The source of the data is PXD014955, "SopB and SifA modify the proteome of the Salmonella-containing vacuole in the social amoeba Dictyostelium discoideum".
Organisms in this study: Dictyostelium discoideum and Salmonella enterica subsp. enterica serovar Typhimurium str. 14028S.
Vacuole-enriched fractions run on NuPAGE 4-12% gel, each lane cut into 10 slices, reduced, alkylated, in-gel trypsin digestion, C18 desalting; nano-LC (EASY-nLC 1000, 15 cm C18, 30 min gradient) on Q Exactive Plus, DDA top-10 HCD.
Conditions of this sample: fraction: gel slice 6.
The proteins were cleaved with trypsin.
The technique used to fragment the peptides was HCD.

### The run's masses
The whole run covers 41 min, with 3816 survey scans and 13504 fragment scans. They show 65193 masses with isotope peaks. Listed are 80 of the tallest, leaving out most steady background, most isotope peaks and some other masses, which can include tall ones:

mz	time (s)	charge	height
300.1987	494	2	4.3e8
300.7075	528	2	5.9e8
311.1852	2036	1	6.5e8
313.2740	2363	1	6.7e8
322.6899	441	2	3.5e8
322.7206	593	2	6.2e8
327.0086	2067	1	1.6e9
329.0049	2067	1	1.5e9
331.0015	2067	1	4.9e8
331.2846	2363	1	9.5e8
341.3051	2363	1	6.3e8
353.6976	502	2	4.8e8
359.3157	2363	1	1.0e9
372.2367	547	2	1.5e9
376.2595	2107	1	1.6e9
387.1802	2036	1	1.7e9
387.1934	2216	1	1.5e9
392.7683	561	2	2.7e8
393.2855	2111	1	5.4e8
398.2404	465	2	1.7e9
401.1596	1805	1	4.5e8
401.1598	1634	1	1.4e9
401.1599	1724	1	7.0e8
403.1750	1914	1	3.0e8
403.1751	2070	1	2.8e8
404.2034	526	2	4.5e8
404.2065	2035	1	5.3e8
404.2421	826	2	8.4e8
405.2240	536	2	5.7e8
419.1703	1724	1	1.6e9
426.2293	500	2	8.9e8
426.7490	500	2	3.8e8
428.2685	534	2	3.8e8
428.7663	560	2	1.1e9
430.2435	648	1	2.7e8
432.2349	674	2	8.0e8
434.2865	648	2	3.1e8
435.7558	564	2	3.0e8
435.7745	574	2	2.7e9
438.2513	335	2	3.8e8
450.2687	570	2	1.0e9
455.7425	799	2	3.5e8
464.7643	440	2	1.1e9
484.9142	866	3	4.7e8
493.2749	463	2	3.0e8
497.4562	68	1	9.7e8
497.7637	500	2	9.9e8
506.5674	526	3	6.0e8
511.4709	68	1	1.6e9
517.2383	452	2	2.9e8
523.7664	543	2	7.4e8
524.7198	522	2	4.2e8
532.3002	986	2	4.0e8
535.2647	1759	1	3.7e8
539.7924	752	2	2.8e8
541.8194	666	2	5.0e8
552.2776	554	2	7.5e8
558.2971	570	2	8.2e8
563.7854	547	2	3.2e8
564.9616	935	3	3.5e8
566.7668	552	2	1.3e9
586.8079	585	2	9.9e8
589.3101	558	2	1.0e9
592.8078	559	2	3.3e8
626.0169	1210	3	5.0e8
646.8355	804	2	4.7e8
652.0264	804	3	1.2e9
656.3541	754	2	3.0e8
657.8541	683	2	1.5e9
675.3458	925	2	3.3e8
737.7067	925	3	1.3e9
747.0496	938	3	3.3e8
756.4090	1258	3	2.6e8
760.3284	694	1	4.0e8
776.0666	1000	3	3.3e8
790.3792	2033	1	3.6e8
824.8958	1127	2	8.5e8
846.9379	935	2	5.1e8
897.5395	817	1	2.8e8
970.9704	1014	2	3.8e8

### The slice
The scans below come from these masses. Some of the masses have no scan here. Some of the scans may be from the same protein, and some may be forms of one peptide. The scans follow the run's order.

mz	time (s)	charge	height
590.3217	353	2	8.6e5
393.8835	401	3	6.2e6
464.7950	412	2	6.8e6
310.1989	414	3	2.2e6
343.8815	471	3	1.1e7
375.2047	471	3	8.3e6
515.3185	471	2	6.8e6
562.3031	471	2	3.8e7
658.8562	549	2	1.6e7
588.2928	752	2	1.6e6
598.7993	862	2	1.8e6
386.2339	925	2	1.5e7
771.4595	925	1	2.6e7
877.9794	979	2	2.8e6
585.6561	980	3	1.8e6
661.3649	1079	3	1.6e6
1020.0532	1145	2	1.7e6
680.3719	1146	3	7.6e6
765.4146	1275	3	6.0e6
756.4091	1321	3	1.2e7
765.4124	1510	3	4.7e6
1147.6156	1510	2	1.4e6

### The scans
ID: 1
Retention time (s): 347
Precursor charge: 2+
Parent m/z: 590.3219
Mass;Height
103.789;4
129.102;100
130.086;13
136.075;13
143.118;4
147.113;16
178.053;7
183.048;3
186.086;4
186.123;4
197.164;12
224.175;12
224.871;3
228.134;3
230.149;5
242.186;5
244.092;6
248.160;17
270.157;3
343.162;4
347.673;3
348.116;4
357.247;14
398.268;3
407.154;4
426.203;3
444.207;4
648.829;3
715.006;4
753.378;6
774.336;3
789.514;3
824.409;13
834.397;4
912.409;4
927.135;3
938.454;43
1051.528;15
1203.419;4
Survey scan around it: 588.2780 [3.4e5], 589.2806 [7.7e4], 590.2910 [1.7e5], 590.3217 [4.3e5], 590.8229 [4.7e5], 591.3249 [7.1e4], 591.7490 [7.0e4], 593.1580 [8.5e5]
Peaks accounted for:
m/z 129.102: y1-H2O
m/z 938.454: y8
m/z 248.160: y2
m/z 147.113: y1
m/z 1051.528: y9
m/z 136.075: Y immonium
m/z 824.409: y7
m/z 130.086: y1-NH3
m/z 224.175: b2-H2O
m/z 753.378: y6
m/z 244.092: internal AD(+57.02)
m/z 230.149: y2-H2O
m/z 242.186: b2
m/z 407.154: internal YAD(+57.02)
m/z 186.086: internal NA
m/z 444.207: internal AD(+57.02)VT
m/z 343.162: internal AD(+57.02)V
m/z 228.134: internal IN
Proposed peptide: KINAYAD(+57.02)VTK (0.70); or another sequence or form (0.30)
Source protein: Large ribosomal subunit protein uL4 (rpl4, Q54Z69), if the peptide is right

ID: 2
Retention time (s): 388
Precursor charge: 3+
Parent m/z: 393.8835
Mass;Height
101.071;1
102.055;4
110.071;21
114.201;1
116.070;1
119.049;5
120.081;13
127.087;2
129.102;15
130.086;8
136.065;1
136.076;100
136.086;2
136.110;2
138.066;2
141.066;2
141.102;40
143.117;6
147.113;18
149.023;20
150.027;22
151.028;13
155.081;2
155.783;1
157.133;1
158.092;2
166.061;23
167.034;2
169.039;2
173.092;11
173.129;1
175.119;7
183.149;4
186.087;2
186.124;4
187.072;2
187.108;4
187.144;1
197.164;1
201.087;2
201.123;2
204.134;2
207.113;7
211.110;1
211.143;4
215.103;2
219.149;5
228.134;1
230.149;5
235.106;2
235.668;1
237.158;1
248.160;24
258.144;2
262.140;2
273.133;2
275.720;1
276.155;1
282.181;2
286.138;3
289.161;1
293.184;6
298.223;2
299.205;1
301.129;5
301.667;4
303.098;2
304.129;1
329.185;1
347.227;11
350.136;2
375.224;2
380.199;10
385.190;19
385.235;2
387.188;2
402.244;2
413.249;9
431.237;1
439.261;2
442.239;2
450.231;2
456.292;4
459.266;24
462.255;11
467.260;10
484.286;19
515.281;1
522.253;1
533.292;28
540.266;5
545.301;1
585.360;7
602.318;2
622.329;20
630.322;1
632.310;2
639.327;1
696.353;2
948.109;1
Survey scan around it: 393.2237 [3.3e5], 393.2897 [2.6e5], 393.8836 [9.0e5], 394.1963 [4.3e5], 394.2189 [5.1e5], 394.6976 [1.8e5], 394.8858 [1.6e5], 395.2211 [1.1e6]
Peaks accounted for:
m/z 136.076: Y immonium
m/z 141.102: b2-H2O^2
m/z 533.292: y5
m/z 248.160: y2
m/z 484.286: b4
m/z 147.113: y1
m/z 129.102: y1-H2O
m/z 347.227: y3
m/z 462.255: y4
m/z 467.260: b4-NH3
m/z 413.249: b3
m/z 130.086: y1-NH3
m/z 207.113: internal AY-CO
m/z 230.149: y2-H2O
m/z 186.124: b1
m/z 187.108: internal DV-CO
m/z 456.292: a4
m/z 286.138: internal ADV
m/z 696.353: y6
m/z 387.188: internal ADVT
m/z 187.072: internal AD
m/z 282.181: b2-NH3
m/z 201.123: internal VT
m/z 158.092: internal NA-CO
m/z 215.103: internal DV
m/z 350.136: internal YAD
m/z 258.144: y5-H2O^2
m/z 235.106: internal AY
m/z 186.087: internal NA
m/z 228.134: internal IN
m/z 515.281: y5-H2O
m/z 299.205: b2
m/z 630.322: b5-NH3
m/z 173.129: internal VT-CO
m/z 116.070: y2-NH3^2
Proposed peptide: (+57.02)-KINAYADVTK (0.80); or K(+57.02)INAYADVTK (0.10)
Localization is not certain.
Source protein: Large ribosomal subunit protein uL4 (rpl4, Q54Z69)

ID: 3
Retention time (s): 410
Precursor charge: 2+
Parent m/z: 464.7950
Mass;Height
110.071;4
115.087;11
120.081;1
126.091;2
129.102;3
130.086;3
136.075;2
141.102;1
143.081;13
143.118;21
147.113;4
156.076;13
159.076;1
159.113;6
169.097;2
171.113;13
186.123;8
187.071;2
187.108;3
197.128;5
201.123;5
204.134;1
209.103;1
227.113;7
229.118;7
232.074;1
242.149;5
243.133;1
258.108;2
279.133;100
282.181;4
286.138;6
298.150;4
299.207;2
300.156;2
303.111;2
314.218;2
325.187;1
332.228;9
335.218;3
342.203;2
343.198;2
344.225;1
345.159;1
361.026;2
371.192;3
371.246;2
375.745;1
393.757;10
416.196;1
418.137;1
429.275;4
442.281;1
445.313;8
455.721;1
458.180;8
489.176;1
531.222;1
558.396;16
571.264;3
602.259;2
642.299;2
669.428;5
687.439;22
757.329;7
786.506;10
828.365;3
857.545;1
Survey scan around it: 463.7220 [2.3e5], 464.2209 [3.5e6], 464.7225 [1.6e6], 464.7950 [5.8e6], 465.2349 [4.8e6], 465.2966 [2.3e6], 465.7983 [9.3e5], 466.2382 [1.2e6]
Peaks accounted for:
m/z 687.439: y5
m/z 558.396: y4
m/z 143.081: b2
m/z 115.087: a2
m/z 786.506: y6
m/z 393.757: y6^2
m/z 332.228: y2
m/z 445.313: y3
m/z 242.149: b3
m/z 669.428: y5-H2O
m/z 147.113: y1
m/z 429.275: y7^2
m/z 129.102: y1-H2O
m/z 130.086: y1-NH3
m/z 335.218: y5-H2O^2
m/z 371.192: b4
m/z 342.203: internal VEL
m/z 300.156: internal AVE
m/z 343.198: a4
m/z 314.218: y2-H2O
m/z 857.545: y7
m/z 344.225: y5^2
Proposed peptide: AAVELLK(+57.02)K (0.70); or another sequence or form (0.30)
Source protein: Large ribosomal subunit protein uL4 (rpl4, Q54Z69), if the peptide is right

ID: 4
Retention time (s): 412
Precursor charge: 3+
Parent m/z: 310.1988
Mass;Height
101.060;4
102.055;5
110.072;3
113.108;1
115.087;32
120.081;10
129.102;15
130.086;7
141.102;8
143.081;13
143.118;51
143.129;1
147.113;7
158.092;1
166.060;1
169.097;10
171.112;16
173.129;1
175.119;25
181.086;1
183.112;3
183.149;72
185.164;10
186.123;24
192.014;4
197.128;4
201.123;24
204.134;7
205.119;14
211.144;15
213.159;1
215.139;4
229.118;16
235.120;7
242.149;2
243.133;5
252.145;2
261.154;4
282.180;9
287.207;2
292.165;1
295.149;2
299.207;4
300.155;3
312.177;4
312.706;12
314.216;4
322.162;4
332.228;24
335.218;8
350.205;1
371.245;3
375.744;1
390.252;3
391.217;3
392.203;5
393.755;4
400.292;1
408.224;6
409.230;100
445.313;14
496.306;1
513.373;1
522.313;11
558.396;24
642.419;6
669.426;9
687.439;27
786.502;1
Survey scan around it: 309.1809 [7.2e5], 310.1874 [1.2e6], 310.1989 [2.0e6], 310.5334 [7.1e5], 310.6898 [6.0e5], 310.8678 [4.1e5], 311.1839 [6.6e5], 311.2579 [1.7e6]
Peaks accounted for:
m/z 115.087: a2
m/z 687.439: y5
m/z 332.228: y2
m/z 558.396: y4
m/z 129.102: y1-H2O
m/z 445.313: y3
m/z 143.081: b2
m/z 669.426: y5-H2O
m/z 335.218: y5-H2O^2
m/z 147.113: y1
m/z 130.086: y1-NH3
m/z 102.055: E immonium
m/z 393.755: y6^2
m/z 314.216: y2-H2O
m/z 300.155: internal AVE
m/z 242.149: b3
m/z 786.502: y6
Proposed peptide: AAVELLK(+57.02)K (0.75); or another sequence or form (0.25)
Source protein: Large ribosomal subunit protein uL4 (rpl4, Q54Z69), if the peptide is right

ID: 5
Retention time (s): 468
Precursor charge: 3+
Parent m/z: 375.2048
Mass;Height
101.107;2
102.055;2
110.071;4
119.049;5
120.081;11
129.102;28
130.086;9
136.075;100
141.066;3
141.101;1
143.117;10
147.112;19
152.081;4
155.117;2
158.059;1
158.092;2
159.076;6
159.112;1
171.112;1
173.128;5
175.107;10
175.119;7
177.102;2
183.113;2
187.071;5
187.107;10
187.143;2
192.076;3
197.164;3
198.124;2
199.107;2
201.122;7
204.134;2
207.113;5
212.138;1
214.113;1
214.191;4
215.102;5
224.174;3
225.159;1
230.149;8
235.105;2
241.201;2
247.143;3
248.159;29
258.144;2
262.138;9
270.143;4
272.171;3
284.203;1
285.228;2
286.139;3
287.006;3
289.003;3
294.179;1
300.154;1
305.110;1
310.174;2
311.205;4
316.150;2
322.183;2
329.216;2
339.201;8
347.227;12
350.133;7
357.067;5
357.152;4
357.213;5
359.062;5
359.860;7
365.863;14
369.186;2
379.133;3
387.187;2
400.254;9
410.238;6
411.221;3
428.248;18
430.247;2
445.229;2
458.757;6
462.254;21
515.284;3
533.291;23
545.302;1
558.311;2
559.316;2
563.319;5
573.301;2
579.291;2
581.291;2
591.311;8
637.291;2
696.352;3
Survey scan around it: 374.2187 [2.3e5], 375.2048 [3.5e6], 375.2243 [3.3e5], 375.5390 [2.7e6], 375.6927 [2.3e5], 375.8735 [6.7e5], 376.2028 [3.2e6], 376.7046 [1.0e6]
Peaks accounted for:
m/z 136.075: Y immonium
m/z 248.159: y2
m/z 129.102: y1-H2O
m/z 533.291: y5
m/z 462.254: y4
m/z 147.112: y1
m/z 428.248: b4
m/z 347.227: y3
m/z 187.107: internal DV-CO
m/z 130.086: y1-NH3
m/z 400.254: a4
m/z 591.311: b5
m/z 230.149: y2-H2O
m/z 339.201: b3-H2O
m/z 201.122: internal VT
m/z 350.133: internal N(+0.98)AY
m/z 410.238: b4-H2O
m/z 159.076: internal N(+0.98)A-CO
m/z 357.213: b3
m/z 563.319: a5
m/z 173.128: internal VT-CO
m/z 187.071: internal N(+0.98)A
m/z 207.113: internal AY-CO
m/z 215.102: internal DV
m/z 214.191: a2
m/z 411.221: b4-NH3
m/z 286.139: internal ADV
m/z 696.352: y6
m/z 515.284: y5-H2O
m/z 224.174: b2-H2O
m/z 235.105: internal AY
m/z 101.107: a1
m/z 183.113: internal VT-H2O
m/z 329.216: a3
m/z 258.144: y5-H2O^2
m/z 445.229: y4-NH3
m/z 387.187: internal ADVT
m/z 316.150: internal DVT
m/z 573.301: b5-H2O
m/z 225.159: b2-NH3
m/z 300.154: internal IN(+0.98)A
Proposed peptide: KIN(+0.98)AYADVTK (0.98)
Source protein: Large ribosomal subunit protein uL4 (rpl4, Q54Z69)

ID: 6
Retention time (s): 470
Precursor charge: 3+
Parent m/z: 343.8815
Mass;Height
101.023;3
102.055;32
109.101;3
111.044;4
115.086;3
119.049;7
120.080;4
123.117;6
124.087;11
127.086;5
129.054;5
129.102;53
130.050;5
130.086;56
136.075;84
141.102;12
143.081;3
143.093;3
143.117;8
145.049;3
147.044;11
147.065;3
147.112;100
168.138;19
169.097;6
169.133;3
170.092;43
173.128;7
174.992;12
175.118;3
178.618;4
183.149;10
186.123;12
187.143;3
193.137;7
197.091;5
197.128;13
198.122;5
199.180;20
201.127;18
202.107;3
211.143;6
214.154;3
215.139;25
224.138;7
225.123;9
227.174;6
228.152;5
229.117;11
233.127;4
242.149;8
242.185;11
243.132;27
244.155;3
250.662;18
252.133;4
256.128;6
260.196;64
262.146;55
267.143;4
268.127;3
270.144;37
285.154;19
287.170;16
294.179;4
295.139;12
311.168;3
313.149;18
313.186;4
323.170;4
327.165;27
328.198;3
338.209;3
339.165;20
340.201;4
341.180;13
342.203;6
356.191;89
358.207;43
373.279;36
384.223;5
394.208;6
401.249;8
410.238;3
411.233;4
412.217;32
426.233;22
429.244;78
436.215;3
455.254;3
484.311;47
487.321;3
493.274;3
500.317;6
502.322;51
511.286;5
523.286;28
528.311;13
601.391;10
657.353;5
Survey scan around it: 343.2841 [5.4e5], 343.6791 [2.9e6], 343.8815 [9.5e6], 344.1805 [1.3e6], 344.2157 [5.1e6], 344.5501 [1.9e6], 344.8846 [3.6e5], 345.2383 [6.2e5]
Peaks accounted for:
m/z 147.112: y1
m/z 429.244: b4
m/z 260.196: y2
m/z 130.086: y1-NH3
m/z 129.102: y1-H2O
m/z 502.322: y4
m/z 484.311: y4-H2O
m/z 358.207: b3
m/z 270.144: b2-NH3
m/z 373.279: y3
m/z 102.055: E immonium
m/z 412.217: b4-NH3
m/z 287.170: b2
m/z 341.180: b3-NH3
m/z 528.311: b5
m/z 242.185: y2-H2O
m/z 601.391: y5
m/z 242.149: internal AAV
m/z 401.249: a4
m/z 342.203: internal VEL
m/z 500.317: a5
m/z 511.286: b5-NH3
m/z 657.353: b6
m/z 411.233: b4-H2O
m/z 187.143: y3^2
Proposed peptide: (+57.02)-TKAAVELLK (0.65); or TK(+57.02)AAVELLK (0.10); or another sequence or form (0.25)
Localization is not certain.
Source protein: Large ribosomal subunit protein uL4 (rpl4, Q54Z69), if the peptide is right

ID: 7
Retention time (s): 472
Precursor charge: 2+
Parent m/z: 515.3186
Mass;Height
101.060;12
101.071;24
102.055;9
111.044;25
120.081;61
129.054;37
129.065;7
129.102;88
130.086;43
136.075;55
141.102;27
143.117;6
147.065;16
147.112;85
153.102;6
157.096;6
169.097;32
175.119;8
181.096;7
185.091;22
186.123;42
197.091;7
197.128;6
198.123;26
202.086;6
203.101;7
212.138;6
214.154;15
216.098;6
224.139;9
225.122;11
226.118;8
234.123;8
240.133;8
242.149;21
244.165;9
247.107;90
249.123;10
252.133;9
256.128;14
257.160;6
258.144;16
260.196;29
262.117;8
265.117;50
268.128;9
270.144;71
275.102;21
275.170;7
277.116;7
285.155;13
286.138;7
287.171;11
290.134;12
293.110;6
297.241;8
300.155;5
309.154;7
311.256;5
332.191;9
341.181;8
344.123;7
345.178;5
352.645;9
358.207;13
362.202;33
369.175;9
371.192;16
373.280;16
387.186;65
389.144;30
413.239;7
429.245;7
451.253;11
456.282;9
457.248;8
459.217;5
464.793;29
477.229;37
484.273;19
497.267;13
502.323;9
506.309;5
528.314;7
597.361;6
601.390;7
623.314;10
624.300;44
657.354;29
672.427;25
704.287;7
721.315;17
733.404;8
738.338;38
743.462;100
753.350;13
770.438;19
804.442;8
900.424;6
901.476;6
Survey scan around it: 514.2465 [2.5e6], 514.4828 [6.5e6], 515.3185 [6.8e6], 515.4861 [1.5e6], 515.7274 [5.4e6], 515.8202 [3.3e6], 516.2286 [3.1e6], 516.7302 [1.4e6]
Peaks accounted for:
m/z 743.462: y7
m/z 129.102: y1-H2O
m/z 147.112: y1
m/z 270.144: b2-NH3
m/z 130.086: y1-NH3
m/z 260.196: y2
m/z 464.793: y8^2
m/z 657.354: b6
m/z 672.427: y6
m/z 242.149: internal AAV
m/z 770.438: b7
m/z 371.192: internal AAVE
m/z 373.280: y3
m/z 358.207: b3
m/z 287.171: b2
m/z 456.282: y8-NH3^2
m/z 502.323: y4
m/z 102.055: E immonium
m/z 341.181: b3-NH3
m/z 528.314: b5
m/z 601.390: y5
m/z 413.239: internal AVEL
m/z 429.245: b4
m/z 506.309: p-H2O^2
m/z 300.155: internal AVE
Proposed peptide: TK(+57.02)AAVELLK (0.85); or another sequence or form (0.15)
Source protein: Large ribosomal subunit protein uL4 (rpl4, Q54Z69)

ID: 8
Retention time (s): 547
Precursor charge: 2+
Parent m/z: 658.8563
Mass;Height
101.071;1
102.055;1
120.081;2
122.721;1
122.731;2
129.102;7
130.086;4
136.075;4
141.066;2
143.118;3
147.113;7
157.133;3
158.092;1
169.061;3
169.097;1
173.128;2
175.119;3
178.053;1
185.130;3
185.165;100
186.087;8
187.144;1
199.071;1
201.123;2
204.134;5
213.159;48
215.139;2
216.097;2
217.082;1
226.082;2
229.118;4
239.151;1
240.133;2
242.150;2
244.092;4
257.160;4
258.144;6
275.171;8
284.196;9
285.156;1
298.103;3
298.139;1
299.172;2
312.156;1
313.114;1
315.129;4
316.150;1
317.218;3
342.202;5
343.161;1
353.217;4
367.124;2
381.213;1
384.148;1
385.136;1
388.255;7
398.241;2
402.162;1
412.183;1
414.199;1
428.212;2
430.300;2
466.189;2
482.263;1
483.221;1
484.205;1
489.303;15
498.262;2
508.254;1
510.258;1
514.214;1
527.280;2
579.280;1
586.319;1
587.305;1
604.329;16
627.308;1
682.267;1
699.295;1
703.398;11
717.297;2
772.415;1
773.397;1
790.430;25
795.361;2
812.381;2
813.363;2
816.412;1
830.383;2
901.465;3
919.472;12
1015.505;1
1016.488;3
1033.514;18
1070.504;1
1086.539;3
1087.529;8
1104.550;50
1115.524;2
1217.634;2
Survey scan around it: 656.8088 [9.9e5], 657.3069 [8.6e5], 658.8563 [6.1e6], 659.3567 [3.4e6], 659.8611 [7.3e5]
Peaks accounted for:
m/z 185.165: a2
m/z 1104.550: y10
m/z 213.159: b2
m/z 790.430: y7
m/z 1033.514: y9
m/z 604.329: y5
m/z 489.303: y4
m/z 919.472: y8
m/z 703.398: y6
m/z 284.196: b3
m/z 186.087: internal AN
m/z 275.171: y2
m/z 1087.529: y10-NH3
m/z 147.113: y1
m/z 388.255: y3
m/z 129.102: y1-H2O
m/z 258.144: y2-NH3
m/z 315.129: internal ANE
m/z 244.092: internal NE
m/z 257.160: y2-H2O
m/z 130.086: y1-NH3
m/z 1086.539: y10-H2O
m/z 901.465: y8-H2O
m/z 1016.488: y9-NH3
m/z 216.097: internal NE-CO
m/z 398.241: b4
m/z 226.082: internal NE-H2O
m/z 527.280: b5
m/z 242.150: internal LQ
m/z 428.212: internal IANE
m/z 215.139: internal TL
m/z 1217.634: y11
m/z 299.172: internal IAN
m/z 508.254: y9-H2O^2
m/z 402.162: internal ANES
m/z 101.071: Q immonium
m/z 587.305: y5-NH3
m/z 158.092: internal AN-CO
m/z 298.139: internal ESV-H2O
m/z 510.258: b5-NH3
m/z 187.144: internal TL-CO
m/z 772.415: y7-H2O
m/z 586.319: y5-H2O
m/z 773.397: y7-NH3
m/z 217.082: internal ES
m/z 381.213: b4-NH3
m/z 102.055: E immonium
m/z 199.071: internal ES-H2O
m/z 316.150: internal ESV
m/z 1015.505: y9-H2O
Proposed peptide: VIANESVDTLQK (0.99)
Source protein: Large ribosomal subunit protein uL4 (rpl4, Q54Z69)

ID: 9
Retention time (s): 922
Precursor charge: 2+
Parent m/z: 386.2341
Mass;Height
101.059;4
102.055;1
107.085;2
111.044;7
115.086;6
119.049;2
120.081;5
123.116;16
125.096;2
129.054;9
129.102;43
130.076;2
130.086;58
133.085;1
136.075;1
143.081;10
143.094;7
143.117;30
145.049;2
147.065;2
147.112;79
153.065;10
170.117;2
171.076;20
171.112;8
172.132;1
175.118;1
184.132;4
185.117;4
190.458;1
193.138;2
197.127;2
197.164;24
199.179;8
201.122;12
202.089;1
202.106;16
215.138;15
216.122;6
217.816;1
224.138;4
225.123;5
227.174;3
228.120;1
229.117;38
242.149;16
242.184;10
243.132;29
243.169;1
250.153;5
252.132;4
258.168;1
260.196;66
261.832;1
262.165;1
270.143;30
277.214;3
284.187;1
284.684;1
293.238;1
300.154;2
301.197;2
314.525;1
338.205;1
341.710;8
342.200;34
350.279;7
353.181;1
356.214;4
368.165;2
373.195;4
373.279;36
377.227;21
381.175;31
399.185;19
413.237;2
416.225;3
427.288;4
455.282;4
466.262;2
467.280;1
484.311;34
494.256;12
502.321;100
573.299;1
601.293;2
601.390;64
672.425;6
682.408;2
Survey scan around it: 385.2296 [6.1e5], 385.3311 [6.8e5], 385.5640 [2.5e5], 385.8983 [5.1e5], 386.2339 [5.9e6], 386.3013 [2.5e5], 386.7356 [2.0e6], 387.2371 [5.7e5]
Compared with scan 7, this peptide measures about 258.17 Da lighter. The peaks in common include that scan's y1, y2, y3, y4, y5 and y6. Moved by the same mass: scan 7's b4 to 171.076 (b2 here), b5 to 270.143 (b3 here), b6 to 399.185 (b4 here).
Peaks accounted for:
m/z 502.321: y4
m/z 147.112: y1
m/z 260.196: y2
m/z 601.390: y5
m/z 130.086: y1-NH3
m/z 129.102: y1-H2O
m/z 229.117: internal VE
m/z 373.279: y3
m/z 484.311: y4-H2O
m/z 342.200: internal VEL
m/z 381.175: b4-H2O
m/z 270.143: b3
m/z 143.117: internal AV-CO
m/z 243.132: internal EL
m/z 377.227: p-H2O^2
m/z 171.076: b2
m/z 399.185: b4
m/z 242.149: a3
m/z 215.138: internal EL-CO
m/z 201.122: internal VE-CO
m/z 494.256: b5-H2O
m/z 153.065: b2-H2O
m/z 242.184: y2-H2O
m/z 143.081: a2
m/z 171.112: internal AV
m/z 199.179: internal LL-CO
m/z 672.425: y6
m/z 225.123: internal EL-H2O
m/z 356.214: internal ELL
m/z 252.132: b3-H2O
m/z 455.282: internal VELL
m/z 227.174: internal LL
m/z 301.197: y5^2
m/z 413.237: internal AVEL
m/z 300.154: internal AVE
m/z 243.169: y2-NH3
m/z 338.205: internal ELL-H2O
m/z 102.055: E immonium
Proposed peptide: (+27.99)-AAVELLK (0.85); or another sequence or form (0.15)
Source protein: Large ribosomal subunit protein uL4 (rpl4, Q54Z69)

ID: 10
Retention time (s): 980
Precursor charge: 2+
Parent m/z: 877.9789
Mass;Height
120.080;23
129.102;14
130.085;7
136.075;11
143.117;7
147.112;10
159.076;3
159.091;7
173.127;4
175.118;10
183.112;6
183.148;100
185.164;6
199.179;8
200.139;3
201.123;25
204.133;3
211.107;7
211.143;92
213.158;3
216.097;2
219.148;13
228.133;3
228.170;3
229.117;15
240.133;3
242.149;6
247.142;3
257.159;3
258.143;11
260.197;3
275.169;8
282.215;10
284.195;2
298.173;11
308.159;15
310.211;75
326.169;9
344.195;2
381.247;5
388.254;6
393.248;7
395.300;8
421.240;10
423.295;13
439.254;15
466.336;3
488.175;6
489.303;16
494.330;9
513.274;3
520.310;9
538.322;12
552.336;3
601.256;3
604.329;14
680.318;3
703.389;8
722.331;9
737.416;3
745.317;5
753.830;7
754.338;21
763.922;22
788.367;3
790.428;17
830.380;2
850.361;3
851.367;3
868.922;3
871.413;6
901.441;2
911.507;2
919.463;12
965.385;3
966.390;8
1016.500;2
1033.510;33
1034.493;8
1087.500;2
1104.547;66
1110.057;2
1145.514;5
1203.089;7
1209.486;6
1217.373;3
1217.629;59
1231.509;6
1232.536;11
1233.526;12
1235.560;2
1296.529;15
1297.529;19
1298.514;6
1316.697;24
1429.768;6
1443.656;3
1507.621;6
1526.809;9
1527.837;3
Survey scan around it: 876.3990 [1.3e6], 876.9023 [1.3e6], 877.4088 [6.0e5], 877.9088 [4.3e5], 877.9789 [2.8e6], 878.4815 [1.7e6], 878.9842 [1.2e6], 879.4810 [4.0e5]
Against scan 8, this peptide measures about 438.25 Da heavier. Recurring here: that scan's y4, y5, y6, y7, y8, y9, y10 and y11.
Peaks accounted for:
m/z 310.211: internal VPL
m/z 1104.547: y10
m/z 1217.629: y11
m/z 1033.510: y9
m/z 201.123: a2
m/z 1316.697: y12
m/z 763.922: y14^2
m/z 790.428: y7
m/z 489.303: y4
m/z 229.117: b2
m/z 439.254: b4
m/z 308.159: b3-H2O
m/z 129.102: y1-H2O
m/z 604.329: y5
m/z 423.295: internal PLVI
m/z 538.322: b5
m/z 919.463: y8
m/z 258.143: y2-NH3
m/z 298.173: a3
m/z 421.240: b4-H2O
m/z 147.112: y1
m/z 326.169: b3
m/z 520.310: b5-H2O
m/z 494.330: internal PLVIA
m/z 275.169: y2
m/z 703.389: y6
m/z 211.107: b2-H2O
m/z 130.085: y1-NH3
m/z 1429.768: y13
m/z 388.254: y3
m/z 257.159: y2-H2O
m/z 284.195: internal VIA
Proposed peptide: EVPLVIANESVDTLQK (0.99)
Source protein: Large ribosomal subunit protein uL4 (rpl4, Q54Z69)

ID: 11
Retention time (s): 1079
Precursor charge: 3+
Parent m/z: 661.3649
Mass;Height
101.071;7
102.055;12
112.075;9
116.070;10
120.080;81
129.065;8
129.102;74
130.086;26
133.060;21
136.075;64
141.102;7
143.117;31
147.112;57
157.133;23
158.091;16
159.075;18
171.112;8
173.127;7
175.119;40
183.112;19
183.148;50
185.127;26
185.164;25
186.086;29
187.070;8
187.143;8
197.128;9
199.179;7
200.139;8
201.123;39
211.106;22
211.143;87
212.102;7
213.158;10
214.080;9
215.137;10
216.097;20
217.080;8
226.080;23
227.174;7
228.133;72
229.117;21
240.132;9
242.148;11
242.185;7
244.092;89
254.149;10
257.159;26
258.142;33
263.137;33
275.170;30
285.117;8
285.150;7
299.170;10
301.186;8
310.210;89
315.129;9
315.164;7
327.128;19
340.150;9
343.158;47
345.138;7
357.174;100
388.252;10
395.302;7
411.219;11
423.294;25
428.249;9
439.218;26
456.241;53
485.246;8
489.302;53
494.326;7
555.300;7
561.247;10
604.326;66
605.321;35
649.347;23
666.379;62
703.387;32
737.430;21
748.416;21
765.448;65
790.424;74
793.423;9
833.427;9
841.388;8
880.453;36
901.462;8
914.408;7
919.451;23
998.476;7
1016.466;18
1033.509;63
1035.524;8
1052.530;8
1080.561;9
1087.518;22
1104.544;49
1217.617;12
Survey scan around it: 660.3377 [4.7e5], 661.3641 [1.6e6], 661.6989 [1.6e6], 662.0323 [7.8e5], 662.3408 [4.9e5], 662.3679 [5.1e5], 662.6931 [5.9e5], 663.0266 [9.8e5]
Against scan 10, this peptide measures about 227.13 Da heavier. Recurring here: scan 10's y3, y4, y5, y6, y7, y9, y10 and y11. Shifted by that mass: that scan's b2 to 456.241 (b4 here), b4 to 666.379 (b6 here), b5 to 765.448 (b7 here).
Peaks accounted for:
m/z 357.174: b3
m/z 310.210: internal VPL
m/z 790.424: y7
m/z 129.102: y1-H2O
m/z 228.133: b2
m/z 604.326: y5
m/z 765.448: b7
m/z 1033.509: y9
m/z 666.379: b6
m/z 147.112: y1
m/z 489.302: y4
m/z 456.241: b4
m/z 1104.544: y10
m/z 343.158: internal NEV
m/z 258.142: y2-NH3
m/z 703.387: y6
m/z 275.170: y2
m/z 439.218: b4-NH3
m/z 257.159: y2-H2O
m/z 130.086: y1-NH3
m/z 423.294: internal PLVI
m/z 649.347: b6-NH3
m/z 211.106: b2-NH3
m/z 1087.518: y10-NH3
m/z 748.416: b7-NH3
m/z 1217.617: y11
m/z 102.055: E immonium
m/z 388.252: y3
m/z 299.170: internal IAN
m/z 428.249: a4
m/z 340.150: b3-NH3
m/z 315.129: internal ANE
m/z 901.462: y8-H2O
m/z 200.139: a2
m/z 101.071: Q immonium
Proposed peptide: INEVPLVIANESVDTLQK (0.99)
Source protein: Large ribosomal subunit protein uL4 (rpl4, Q54Z69)

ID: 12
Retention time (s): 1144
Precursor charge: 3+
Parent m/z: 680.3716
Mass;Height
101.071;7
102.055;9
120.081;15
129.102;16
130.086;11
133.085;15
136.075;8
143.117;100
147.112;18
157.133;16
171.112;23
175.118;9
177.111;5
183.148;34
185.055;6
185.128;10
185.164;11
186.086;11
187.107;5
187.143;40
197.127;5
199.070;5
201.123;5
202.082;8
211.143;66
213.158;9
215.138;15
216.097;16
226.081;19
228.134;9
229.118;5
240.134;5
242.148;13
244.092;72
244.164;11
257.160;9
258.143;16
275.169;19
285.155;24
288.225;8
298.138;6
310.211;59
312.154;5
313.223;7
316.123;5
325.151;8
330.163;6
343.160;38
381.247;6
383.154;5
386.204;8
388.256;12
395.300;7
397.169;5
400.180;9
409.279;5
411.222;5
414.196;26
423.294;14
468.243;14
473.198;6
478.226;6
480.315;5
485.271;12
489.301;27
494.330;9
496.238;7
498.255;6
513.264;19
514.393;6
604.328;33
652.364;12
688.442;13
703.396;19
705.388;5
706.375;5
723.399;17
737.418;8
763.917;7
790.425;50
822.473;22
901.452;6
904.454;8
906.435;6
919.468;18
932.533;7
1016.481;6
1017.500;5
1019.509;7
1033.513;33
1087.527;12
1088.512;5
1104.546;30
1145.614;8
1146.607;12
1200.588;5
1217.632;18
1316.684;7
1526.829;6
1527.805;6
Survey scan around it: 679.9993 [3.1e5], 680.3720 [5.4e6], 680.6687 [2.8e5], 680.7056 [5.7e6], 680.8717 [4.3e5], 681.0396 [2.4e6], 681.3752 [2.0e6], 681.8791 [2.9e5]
Against scan 11, the neutral mass is about 57.02 Da heavier. The peaks in common include that scan's y3, y4, y5, y6, y7, y9, y10 and y11. Shifted by that mass: that scan's b2 to 285.155 (b3 here), b3 to 414.196 (b4 here), b4 to 513.264 (b5 here), b6 to 723.399 (b7 here), b7 to 822.473 (b8 here).
Peaks accounted for:
m/z 143.117: a2
m/z 244.092: internal NE
m/z 211.143: internal PL
m/z 310.211: internal VPL
m/z 790.425: y7
m/z 187.143: internal TL-CO
m/z 343.160: internal NEV
m/z 183.148: internal PL-CO
m/z 604.328: y5
m/z 1033.513: y9
m/z 1104.546: y10
m/z 489.301: y4
m/z 414.196: b4
m/z 285.155: b3
m/z 171.112: b2
m/z 822.473: b8
m/z 513.264: b5
m/z 275.169: y2
m/z 703.396: y6
m/z 226.081: internal NE-H2O
m/z 147.112: y1
m/z 1217.632: y11
m/z 919.468: y8
m/z 723.399: b7
m/z 258.143: y2-NH3
m/z 216.097: internal NE-CO
m/z 129.102: y1-H2O
m/z 157.133: internal IA-CO
m/z 215.138: internal TL
m/z 423.294: internal PLVI
m/z 242.148: internal LQ
m/z 485.271: a5
m/z 1087.527: y10-NH3
m/z 388.256: y3
m/z 186.086: internal AN
m/z 130.086: y1-NH3
m/z 185.164: internal LV-CO
m/z 185.128: internal IA
m/z 213.158: internal LV
m/z 494.330: internal PLVIA
m/z 102.055: E immonium
m/z 228.134: internal IN
m/z 257.160: a3
m/z 325.151: internal NEV-H2O
m/z 386.204: a4
m/z 496.238: b5-NH3
m/z 763.917: y14^2
m/z 101.071: Q immonium
m/z 1016.481: y9-NH3
m/z 901.452: y8-H2O
m/z 330.163: internal DTL
m/z 1526.829: y14
m/z 197.127: internal VP
m/z 409.279: internal VPLV
m/z 397.169: b4-NH3
m/z 201.123: internal EV-CO
m/z 187.107: internal SV
m/z 705.388: b7-H2O
m/z 706.375: b7-NH3
m/z 312.154: internal DTL-H2O
m/z 229.118: internal EV
Proposed peptide: GINEVPLVIANESVDTLQK (0.99)
Source protein: Large ribosomal subunit protein uL4 (rpl4, Q54Z69)

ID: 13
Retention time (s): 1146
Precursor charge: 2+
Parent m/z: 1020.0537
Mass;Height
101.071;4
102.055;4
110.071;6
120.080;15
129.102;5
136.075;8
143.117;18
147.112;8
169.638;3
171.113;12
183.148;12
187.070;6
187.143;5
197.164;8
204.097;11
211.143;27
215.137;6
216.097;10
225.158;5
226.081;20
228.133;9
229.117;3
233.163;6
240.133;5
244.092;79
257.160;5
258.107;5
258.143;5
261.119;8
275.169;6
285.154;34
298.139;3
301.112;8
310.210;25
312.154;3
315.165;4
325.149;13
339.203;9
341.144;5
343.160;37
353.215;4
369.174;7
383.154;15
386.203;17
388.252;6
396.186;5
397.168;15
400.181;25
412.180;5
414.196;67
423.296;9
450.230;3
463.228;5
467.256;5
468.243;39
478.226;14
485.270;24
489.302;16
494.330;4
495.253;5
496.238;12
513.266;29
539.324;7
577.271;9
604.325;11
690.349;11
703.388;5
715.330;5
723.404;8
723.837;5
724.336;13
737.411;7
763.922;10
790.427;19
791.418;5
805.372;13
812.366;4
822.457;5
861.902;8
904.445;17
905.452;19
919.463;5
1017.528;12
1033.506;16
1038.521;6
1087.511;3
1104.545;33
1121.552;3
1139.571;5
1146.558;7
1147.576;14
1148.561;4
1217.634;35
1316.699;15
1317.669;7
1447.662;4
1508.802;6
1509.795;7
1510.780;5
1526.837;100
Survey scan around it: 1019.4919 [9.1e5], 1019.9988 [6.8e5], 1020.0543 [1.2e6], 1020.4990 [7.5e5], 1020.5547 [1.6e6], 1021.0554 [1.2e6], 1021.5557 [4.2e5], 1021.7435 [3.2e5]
The same neutral mass as scan 12, in a different charge state and at about the same time. Recurring here: that scan's y6, y7, y8, y9, y10, y11, y14 and y14^2.
Peaks accounted for:
m/z 1526.837: y14
m/z 244.092: internal NE
m/z 414.196: b4
m/z 343.160: internal NEV
m/z 1217.634: y11
m/z 285.154: b3
m/z 1104.545: y10
m/z 513.266: b5
m/z 211.143: internal PL
m/z 310.210: internal VPL
m/z 485.270: a5
m/z 226.081: internal NE-H2O
m/z 790.427: y7
m/z 143.117: a2
m/z 386.203: a4
m/z 489.302: y4
m/z 1033.506: y9
m/z 397.168: b4-NH3
m/z 1316.699: y12
m/z 325.149: internal NEV-H2O
m/z 496.238: b5-NH3
m/z 183.148: internal PL-CO
m/z 171.113: b2
m/z 604.325: y5
m/z 763.922: y14^2
m/z 216.097: internal NE-CO
m/z 228.133: internal IN
m/z 423.296: internal PLVI
m/z 147.112: y1
m/z 723.404: b7
m/z 1509.795: y14-NH3
m/z 275.169: y2
m/z 215.137: internal TL
m/z 1508.802: y14-H2O
m/z 388.252: y3
m/z 129.102: y1-H2O
m/z 703.388: y6
m/z 919.463: y8
m/z 187.143: internal TL-CO
m/z 396.186: b4-H2O
m/z 822.457: b8
m/z 257.160: a3
m/z 495.253: b5-H2O
m/z 258.143: y2-NH3
m/z 494.330: internal PLVIA
m/z 101.071: Q immonium
m/z 102.055: E immonium
m/z 229.117: internal EV
m/z 1087.511: y10-NH3
Proposed peptide: GINEVPLVIANESVDTLQK (0.99)
Source protein: Large ribosomal subunit protein uL4 (rpl4, Q54Z69)

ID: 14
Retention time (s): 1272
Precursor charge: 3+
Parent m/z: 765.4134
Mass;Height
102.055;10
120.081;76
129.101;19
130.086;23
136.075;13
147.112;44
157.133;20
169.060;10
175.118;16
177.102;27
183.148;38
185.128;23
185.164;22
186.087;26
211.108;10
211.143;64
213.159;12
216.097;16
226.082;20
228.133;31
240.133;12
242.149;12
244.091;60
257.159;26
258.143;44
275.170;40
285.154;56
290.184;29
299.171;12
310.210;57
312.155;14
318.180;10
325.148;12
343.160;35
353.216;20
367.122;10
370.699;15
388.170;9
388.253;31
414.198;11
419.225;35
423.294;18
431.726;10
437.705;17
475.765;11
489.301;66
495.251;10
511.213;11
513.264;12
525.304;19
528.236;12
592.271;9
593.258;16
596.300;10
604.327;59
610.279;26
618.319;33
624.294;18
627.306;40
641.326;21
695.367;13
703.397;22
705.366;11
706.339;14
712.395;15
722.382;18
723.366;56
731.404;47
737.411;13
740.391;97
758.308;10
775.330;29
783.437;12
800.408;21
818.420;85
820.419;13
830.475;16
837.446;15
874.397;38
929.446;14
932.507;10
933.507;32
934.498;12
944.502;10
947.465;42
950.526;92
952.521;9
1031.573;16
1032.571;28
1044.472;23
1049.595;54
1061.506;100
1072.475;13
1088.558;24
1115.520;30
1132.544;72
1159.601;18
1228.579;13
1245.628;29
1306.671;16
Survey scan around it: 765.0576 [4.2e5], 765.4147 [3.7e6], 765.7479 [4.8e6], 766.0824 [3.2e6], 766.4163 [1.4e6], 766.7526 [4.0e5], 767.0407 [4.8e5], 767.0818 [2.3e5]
Compared with scan 12, the neutral mass is about 255.13 Da heavier. Recurring here: scan 12's y1, y2, y3, y4, y5 and y6.
Peaks accounted for:
m/z 1061.506: y9
m/z 740.391: b7
m/z 950.526: b9
m/z 818.420: y7
m/z 1132.544: y10
m/z 489.301: y4
m/z 211.143: internal PL
m/z 244.091: internal NE
m/z 604.327: y5
m/z 310.210: internal VPL
m/z 285.154: b3
m/z 723.366: b7-NH3
m/z 1049.595: b10
m/z 258.143: y2-NH3
m/z 147.112: y1
m/z 947.465: y8
m/z 275.170: y2
m/z 183.148: internal PL-CO
m/z 343.160: internal NEV
m/z 933.507: b9-NH3
m/z 388.253: y3
m/z 228.133: b2
m/z 1115.520: y10-NH3
m/z 1245.628: y11
m/z 1032.571: b10-NH3
m/z 186.087: internal AN
m/z 257.159: a3
m/z 185.128: internal IA
m/z 1044.472: y9-NH3
m/z 130.086: y1-NH3
m/z 185.164: internal LV-CO
m/z 703.397: y6
m/z 800.408: y7-H2O
m/z 641.326: b6
m/z 157.133: internal IA-CO
m/z 226.082: internal NE-H2O
m/z 129.101: y1-H2O
m/z 423.294: internal PLVI
m/z 624.294: b6-NH3
m/z 722.382: b7-H2O
m/z 216.097: internal NE-CO
m/z 712.395: a7
m/z 837.446: b8
m/z 929.446: y8-H2O
m/z 820.419: b8-NH3
m/z 299.171: internal IAN
m/z 242.149: internal LQ
m/z 325.148: internal NEV-H2O
m/z 213.159: internal LV
m/z 414.198: internal GINE
m/z 932.507: b9-H2O
m/z 102.055: E immonium
m/z 211.108: b2-NH3
m/z 495.251: b5-NH3
Proposed peptide: INGINEVPLVIANES(+27.99)VDTLQK (0.90)
Source protein: Large ribosomal subunit protein uL4 (rpl4, Q54Z69)

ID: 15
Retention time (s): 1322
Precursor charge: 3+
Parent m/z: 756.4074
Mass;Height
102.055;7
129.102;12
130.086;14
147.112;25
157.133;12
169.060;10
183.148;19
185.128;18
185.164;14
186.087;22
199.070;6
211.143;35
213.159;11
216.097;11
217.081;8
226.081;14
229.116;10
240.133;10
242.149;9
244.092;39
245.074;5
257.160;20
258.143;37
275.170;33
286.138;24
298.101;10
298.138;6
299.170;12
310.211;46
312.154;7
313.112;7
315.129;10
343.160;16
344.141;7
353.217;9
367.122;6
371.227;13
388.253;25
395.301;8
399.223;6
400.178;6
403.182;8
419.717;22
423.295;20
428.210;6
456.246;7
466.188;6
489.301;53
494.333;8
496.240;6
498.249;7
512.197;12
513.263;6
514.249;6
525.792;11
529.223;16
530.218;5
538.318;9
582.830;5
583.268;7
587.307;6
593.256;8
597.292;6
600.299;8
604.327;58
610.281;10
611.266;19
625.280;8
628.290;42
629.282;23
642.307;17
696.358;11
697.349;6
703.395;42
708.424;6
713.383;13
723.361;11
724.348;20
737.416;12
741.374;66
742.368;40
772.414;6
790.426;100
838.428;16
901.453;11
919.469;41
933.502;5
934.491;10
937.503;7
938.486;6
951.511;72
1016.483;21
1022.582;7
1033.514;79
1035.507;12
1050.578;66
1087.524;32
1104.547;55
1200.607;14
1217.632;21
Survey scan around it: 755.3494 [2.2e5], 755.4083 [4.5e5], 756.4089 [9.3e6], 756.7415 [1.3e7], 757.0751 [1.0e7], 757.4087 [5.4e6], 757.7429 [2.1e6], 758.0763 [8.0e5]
Compared with scan 14, this peptide measures about 27.02 Da lighter. The peaks in common include that scan's y1, y2, y3, y4, y5 and y6.
Peaks accounted for:
m/z 790.426: y7
m/z 1033.514: y9
m/z 951.511: b9
m/z 741.374: b7
m/z 1050.578: b10
m/z 604.327: y5
m/z 1104.547: y10
m/z 489.301: y4
m/z 310.211: internal VPL
m/z 703.395: y6
m/z 919.469: y8
m/z 244.092: internal NE
m/z 258.143: a3
m/z 211.143: internal PL
m/z 275.170: y2
m/z 1087.524: y10-NH3
m/z 147.112: y1
m/z 388.253: y3
m/z 286.138: b3
m/z 186.087: internal AN
m/z 1217.632: y11
m/z 1016.483: y9-NH3
m/z 724.348: b7-NH3
m/z 423.295: internal PLVI
m/z 257.160: y2-H2O
m/z 183.148: internal PL-CO
m/z 185.128: internal IA
m/z 642.307: b6
m/z 343.160: internal NEV
m/z 838.428: b8
m/z 1200.607: y11-NH3
m/z 226.081: internal NE-H2O
m/z 130.086: y1-NH3
m/z 185.164: internal LV-CO
m/z 371.227: y3-NH3
m/z 713.383: a7
m/z 129.102: y1-H2O
m/z 157.133: internal IA-CO
m/z 299.170: internal IAN
m/z 901.453: y8-H2O
m/z 723.361: b7-H2O
m/z 216.097: internal NE-CO
m/z 213.159: internal LV
m/z 315.129: internal ANE
m/z 934.491: b9-NH3
m/z 229.116: b2
m/z 242.149: internal LQ
m/z 625.280: b6-NH3
m/z 494.333: internal PLVIA
m/z 217.081: internal ES
m/z 403.182: internal SVDT
m/z 1022.582: a10
m/z 102.055: E immonium
m/z 456.246: internal INEV
m/z 496.240: b5-NH3
m/z 399.223: b4
m/z 428.210: internal IANE
m/z 400.178: internal N(+0.98)GIN
m/z 772.414: y7-H2O
m/z 513.263: b5
m/z 199.070: internal ES-H2O
m/z 587.307: y5-NH3
m/z 933.502: b9-H2O
Proposed peptide: IN(+0.98)GINEVPLVIANESVDTLQK (0.98)
Source protein: Large ribosomal subunit protein uL4 (rpl4, Q54Z69)

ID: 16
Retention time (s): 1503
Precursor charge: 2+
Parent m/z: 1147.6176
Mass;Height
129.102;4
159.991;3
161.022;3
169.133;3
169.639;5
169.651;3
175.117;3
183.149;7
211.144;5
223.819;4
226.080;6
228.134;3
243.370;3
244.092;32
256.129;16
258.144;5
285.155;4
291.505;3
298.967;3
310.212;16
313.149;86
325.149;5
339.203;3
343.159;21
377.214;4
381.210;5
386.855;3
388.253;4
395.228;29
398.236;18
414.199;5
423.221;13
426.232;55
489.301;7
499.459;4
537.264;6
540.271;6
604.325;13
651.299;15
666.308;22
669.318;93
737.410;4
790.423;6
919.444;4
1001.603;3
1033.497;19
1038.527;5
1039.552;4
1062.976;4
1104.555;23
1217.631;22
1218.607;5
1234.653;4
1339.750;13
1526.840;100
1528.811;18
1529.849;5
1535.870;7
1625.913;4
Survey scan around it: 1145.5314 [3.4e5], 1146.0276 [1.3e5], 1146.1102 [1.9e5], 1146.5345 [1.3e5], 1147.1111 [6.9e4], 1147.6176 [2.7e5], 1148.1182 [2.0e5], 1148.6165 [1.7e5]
The same neutral mass as scan 14, at another charge, but 4 min later. A modification may sit on another residue here, which would move the fragments between the two sites. Recurring here: that scan's y3, y4 and y5.
Peaks accounted for:
m/z 1526.840: y14
m/z 669.318: b6
m/z 313.149: b3
m/z 426.232: b4
m/z 244.092: internal NE
m/z 1104.555: y10
m/z 1217.631: y11
m/z 343.159: internal NEV
m/z 1033.497: y9
m/z 398.236: a4
m/z 310.212: internal VPL
m/z 256.129: b2
m/z 651.299: b6-H2O
m/z 604.325: y5
m/z 489.301: y4
m/z 183.149: internal PL-CO
m/z 540.271: b5
m/z 226.080: internal NE-H2O
m/z 790.423: y7
m/z 258.144: y2-NH3
m/z 414.199: internal GINE
m/z 211.144: internal PL
m/z 325.149: internal NEV-H2O
m/z 388.253: y3
m/z 1625.913: y15
m/z 129.102: y1-H2O
m/z 285.155: a3
m/z 228.134: a2
Proposed peptide: (+27.99)-INGINEVPLVIANESVDTLQK (0.90)
Source protein: Large ribosomal subunit protein uL4 (rpl4, Q54Z69)

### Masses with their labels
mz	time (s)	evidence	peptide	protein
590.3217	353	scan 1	KINAYAD(+57.02)VTK (uncertain)	rpl4, if the peptide is right
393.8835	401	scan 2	(+57.02)-KINAYADVTK (site uncertain)	rpl4
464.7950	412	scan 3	AAVELLK(+57.02)K (uncertain)	rpl4, if the peptide is right
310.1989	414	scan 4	AAVELLK(+57.02)K (uncertain)	rpl4, if the peptide is right
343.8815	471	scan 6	(+57.02)-TKAAVELLK (uncertain)	rpl4, if the peptide is right
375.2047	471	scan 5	KIN(+0.98)AYADVTK	rpl4
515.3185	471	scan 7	TK(+57.02)AAVELLK	rpl4
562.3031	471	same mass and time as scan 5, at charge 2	KIN(+0.98)AYADVTK	rpl4
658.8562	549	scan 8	VIANESVDTLQK	rpl4
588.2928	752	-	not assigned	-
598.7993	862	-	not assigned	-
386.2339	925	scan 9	(+27.99)-AAVELLK	rpl4
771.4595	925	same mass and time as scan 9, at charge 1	(+27.99)-AAVELLK	rpl4
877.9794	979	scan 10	EVPLVIANESVDTLQK	rpl4
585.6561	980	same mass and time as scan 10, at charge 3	EVPLVIANESVDTLQK	rpl4
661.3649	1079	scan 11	INEVPLVIANESVDTLQK	rpl4
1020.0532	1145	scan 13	GINEVPLVIANESVDTLQK	rpl4
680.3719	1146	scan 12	GINEVPLVIANESVDTLQK	rpl4
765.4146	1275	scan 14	INGINEVPLVIANES(+27.99)VDTLQK	rpl4
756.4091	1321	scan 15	IN(+0.98)GINEVPLVIANESVDTLQK	rpl4
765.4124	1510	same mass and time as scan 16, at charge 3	(+27.99)-INGINEVPLVIANESVDTLQK	rpl4
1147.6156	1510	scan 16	(+27.99)-INGINEVPLVIANESVDTLQK	rpl4

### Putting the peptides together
- Scans 2, 5, 7, 8, 9, 10, 11, 12, 13, 14, 15 and 16: 8 peptides of Large ribosomal subunit protein uL4 (rpl4, Q54Z69). These scans cover residues 142-181 of its 369 residues. Scans 1, 3, 4 and 6 may belong here too.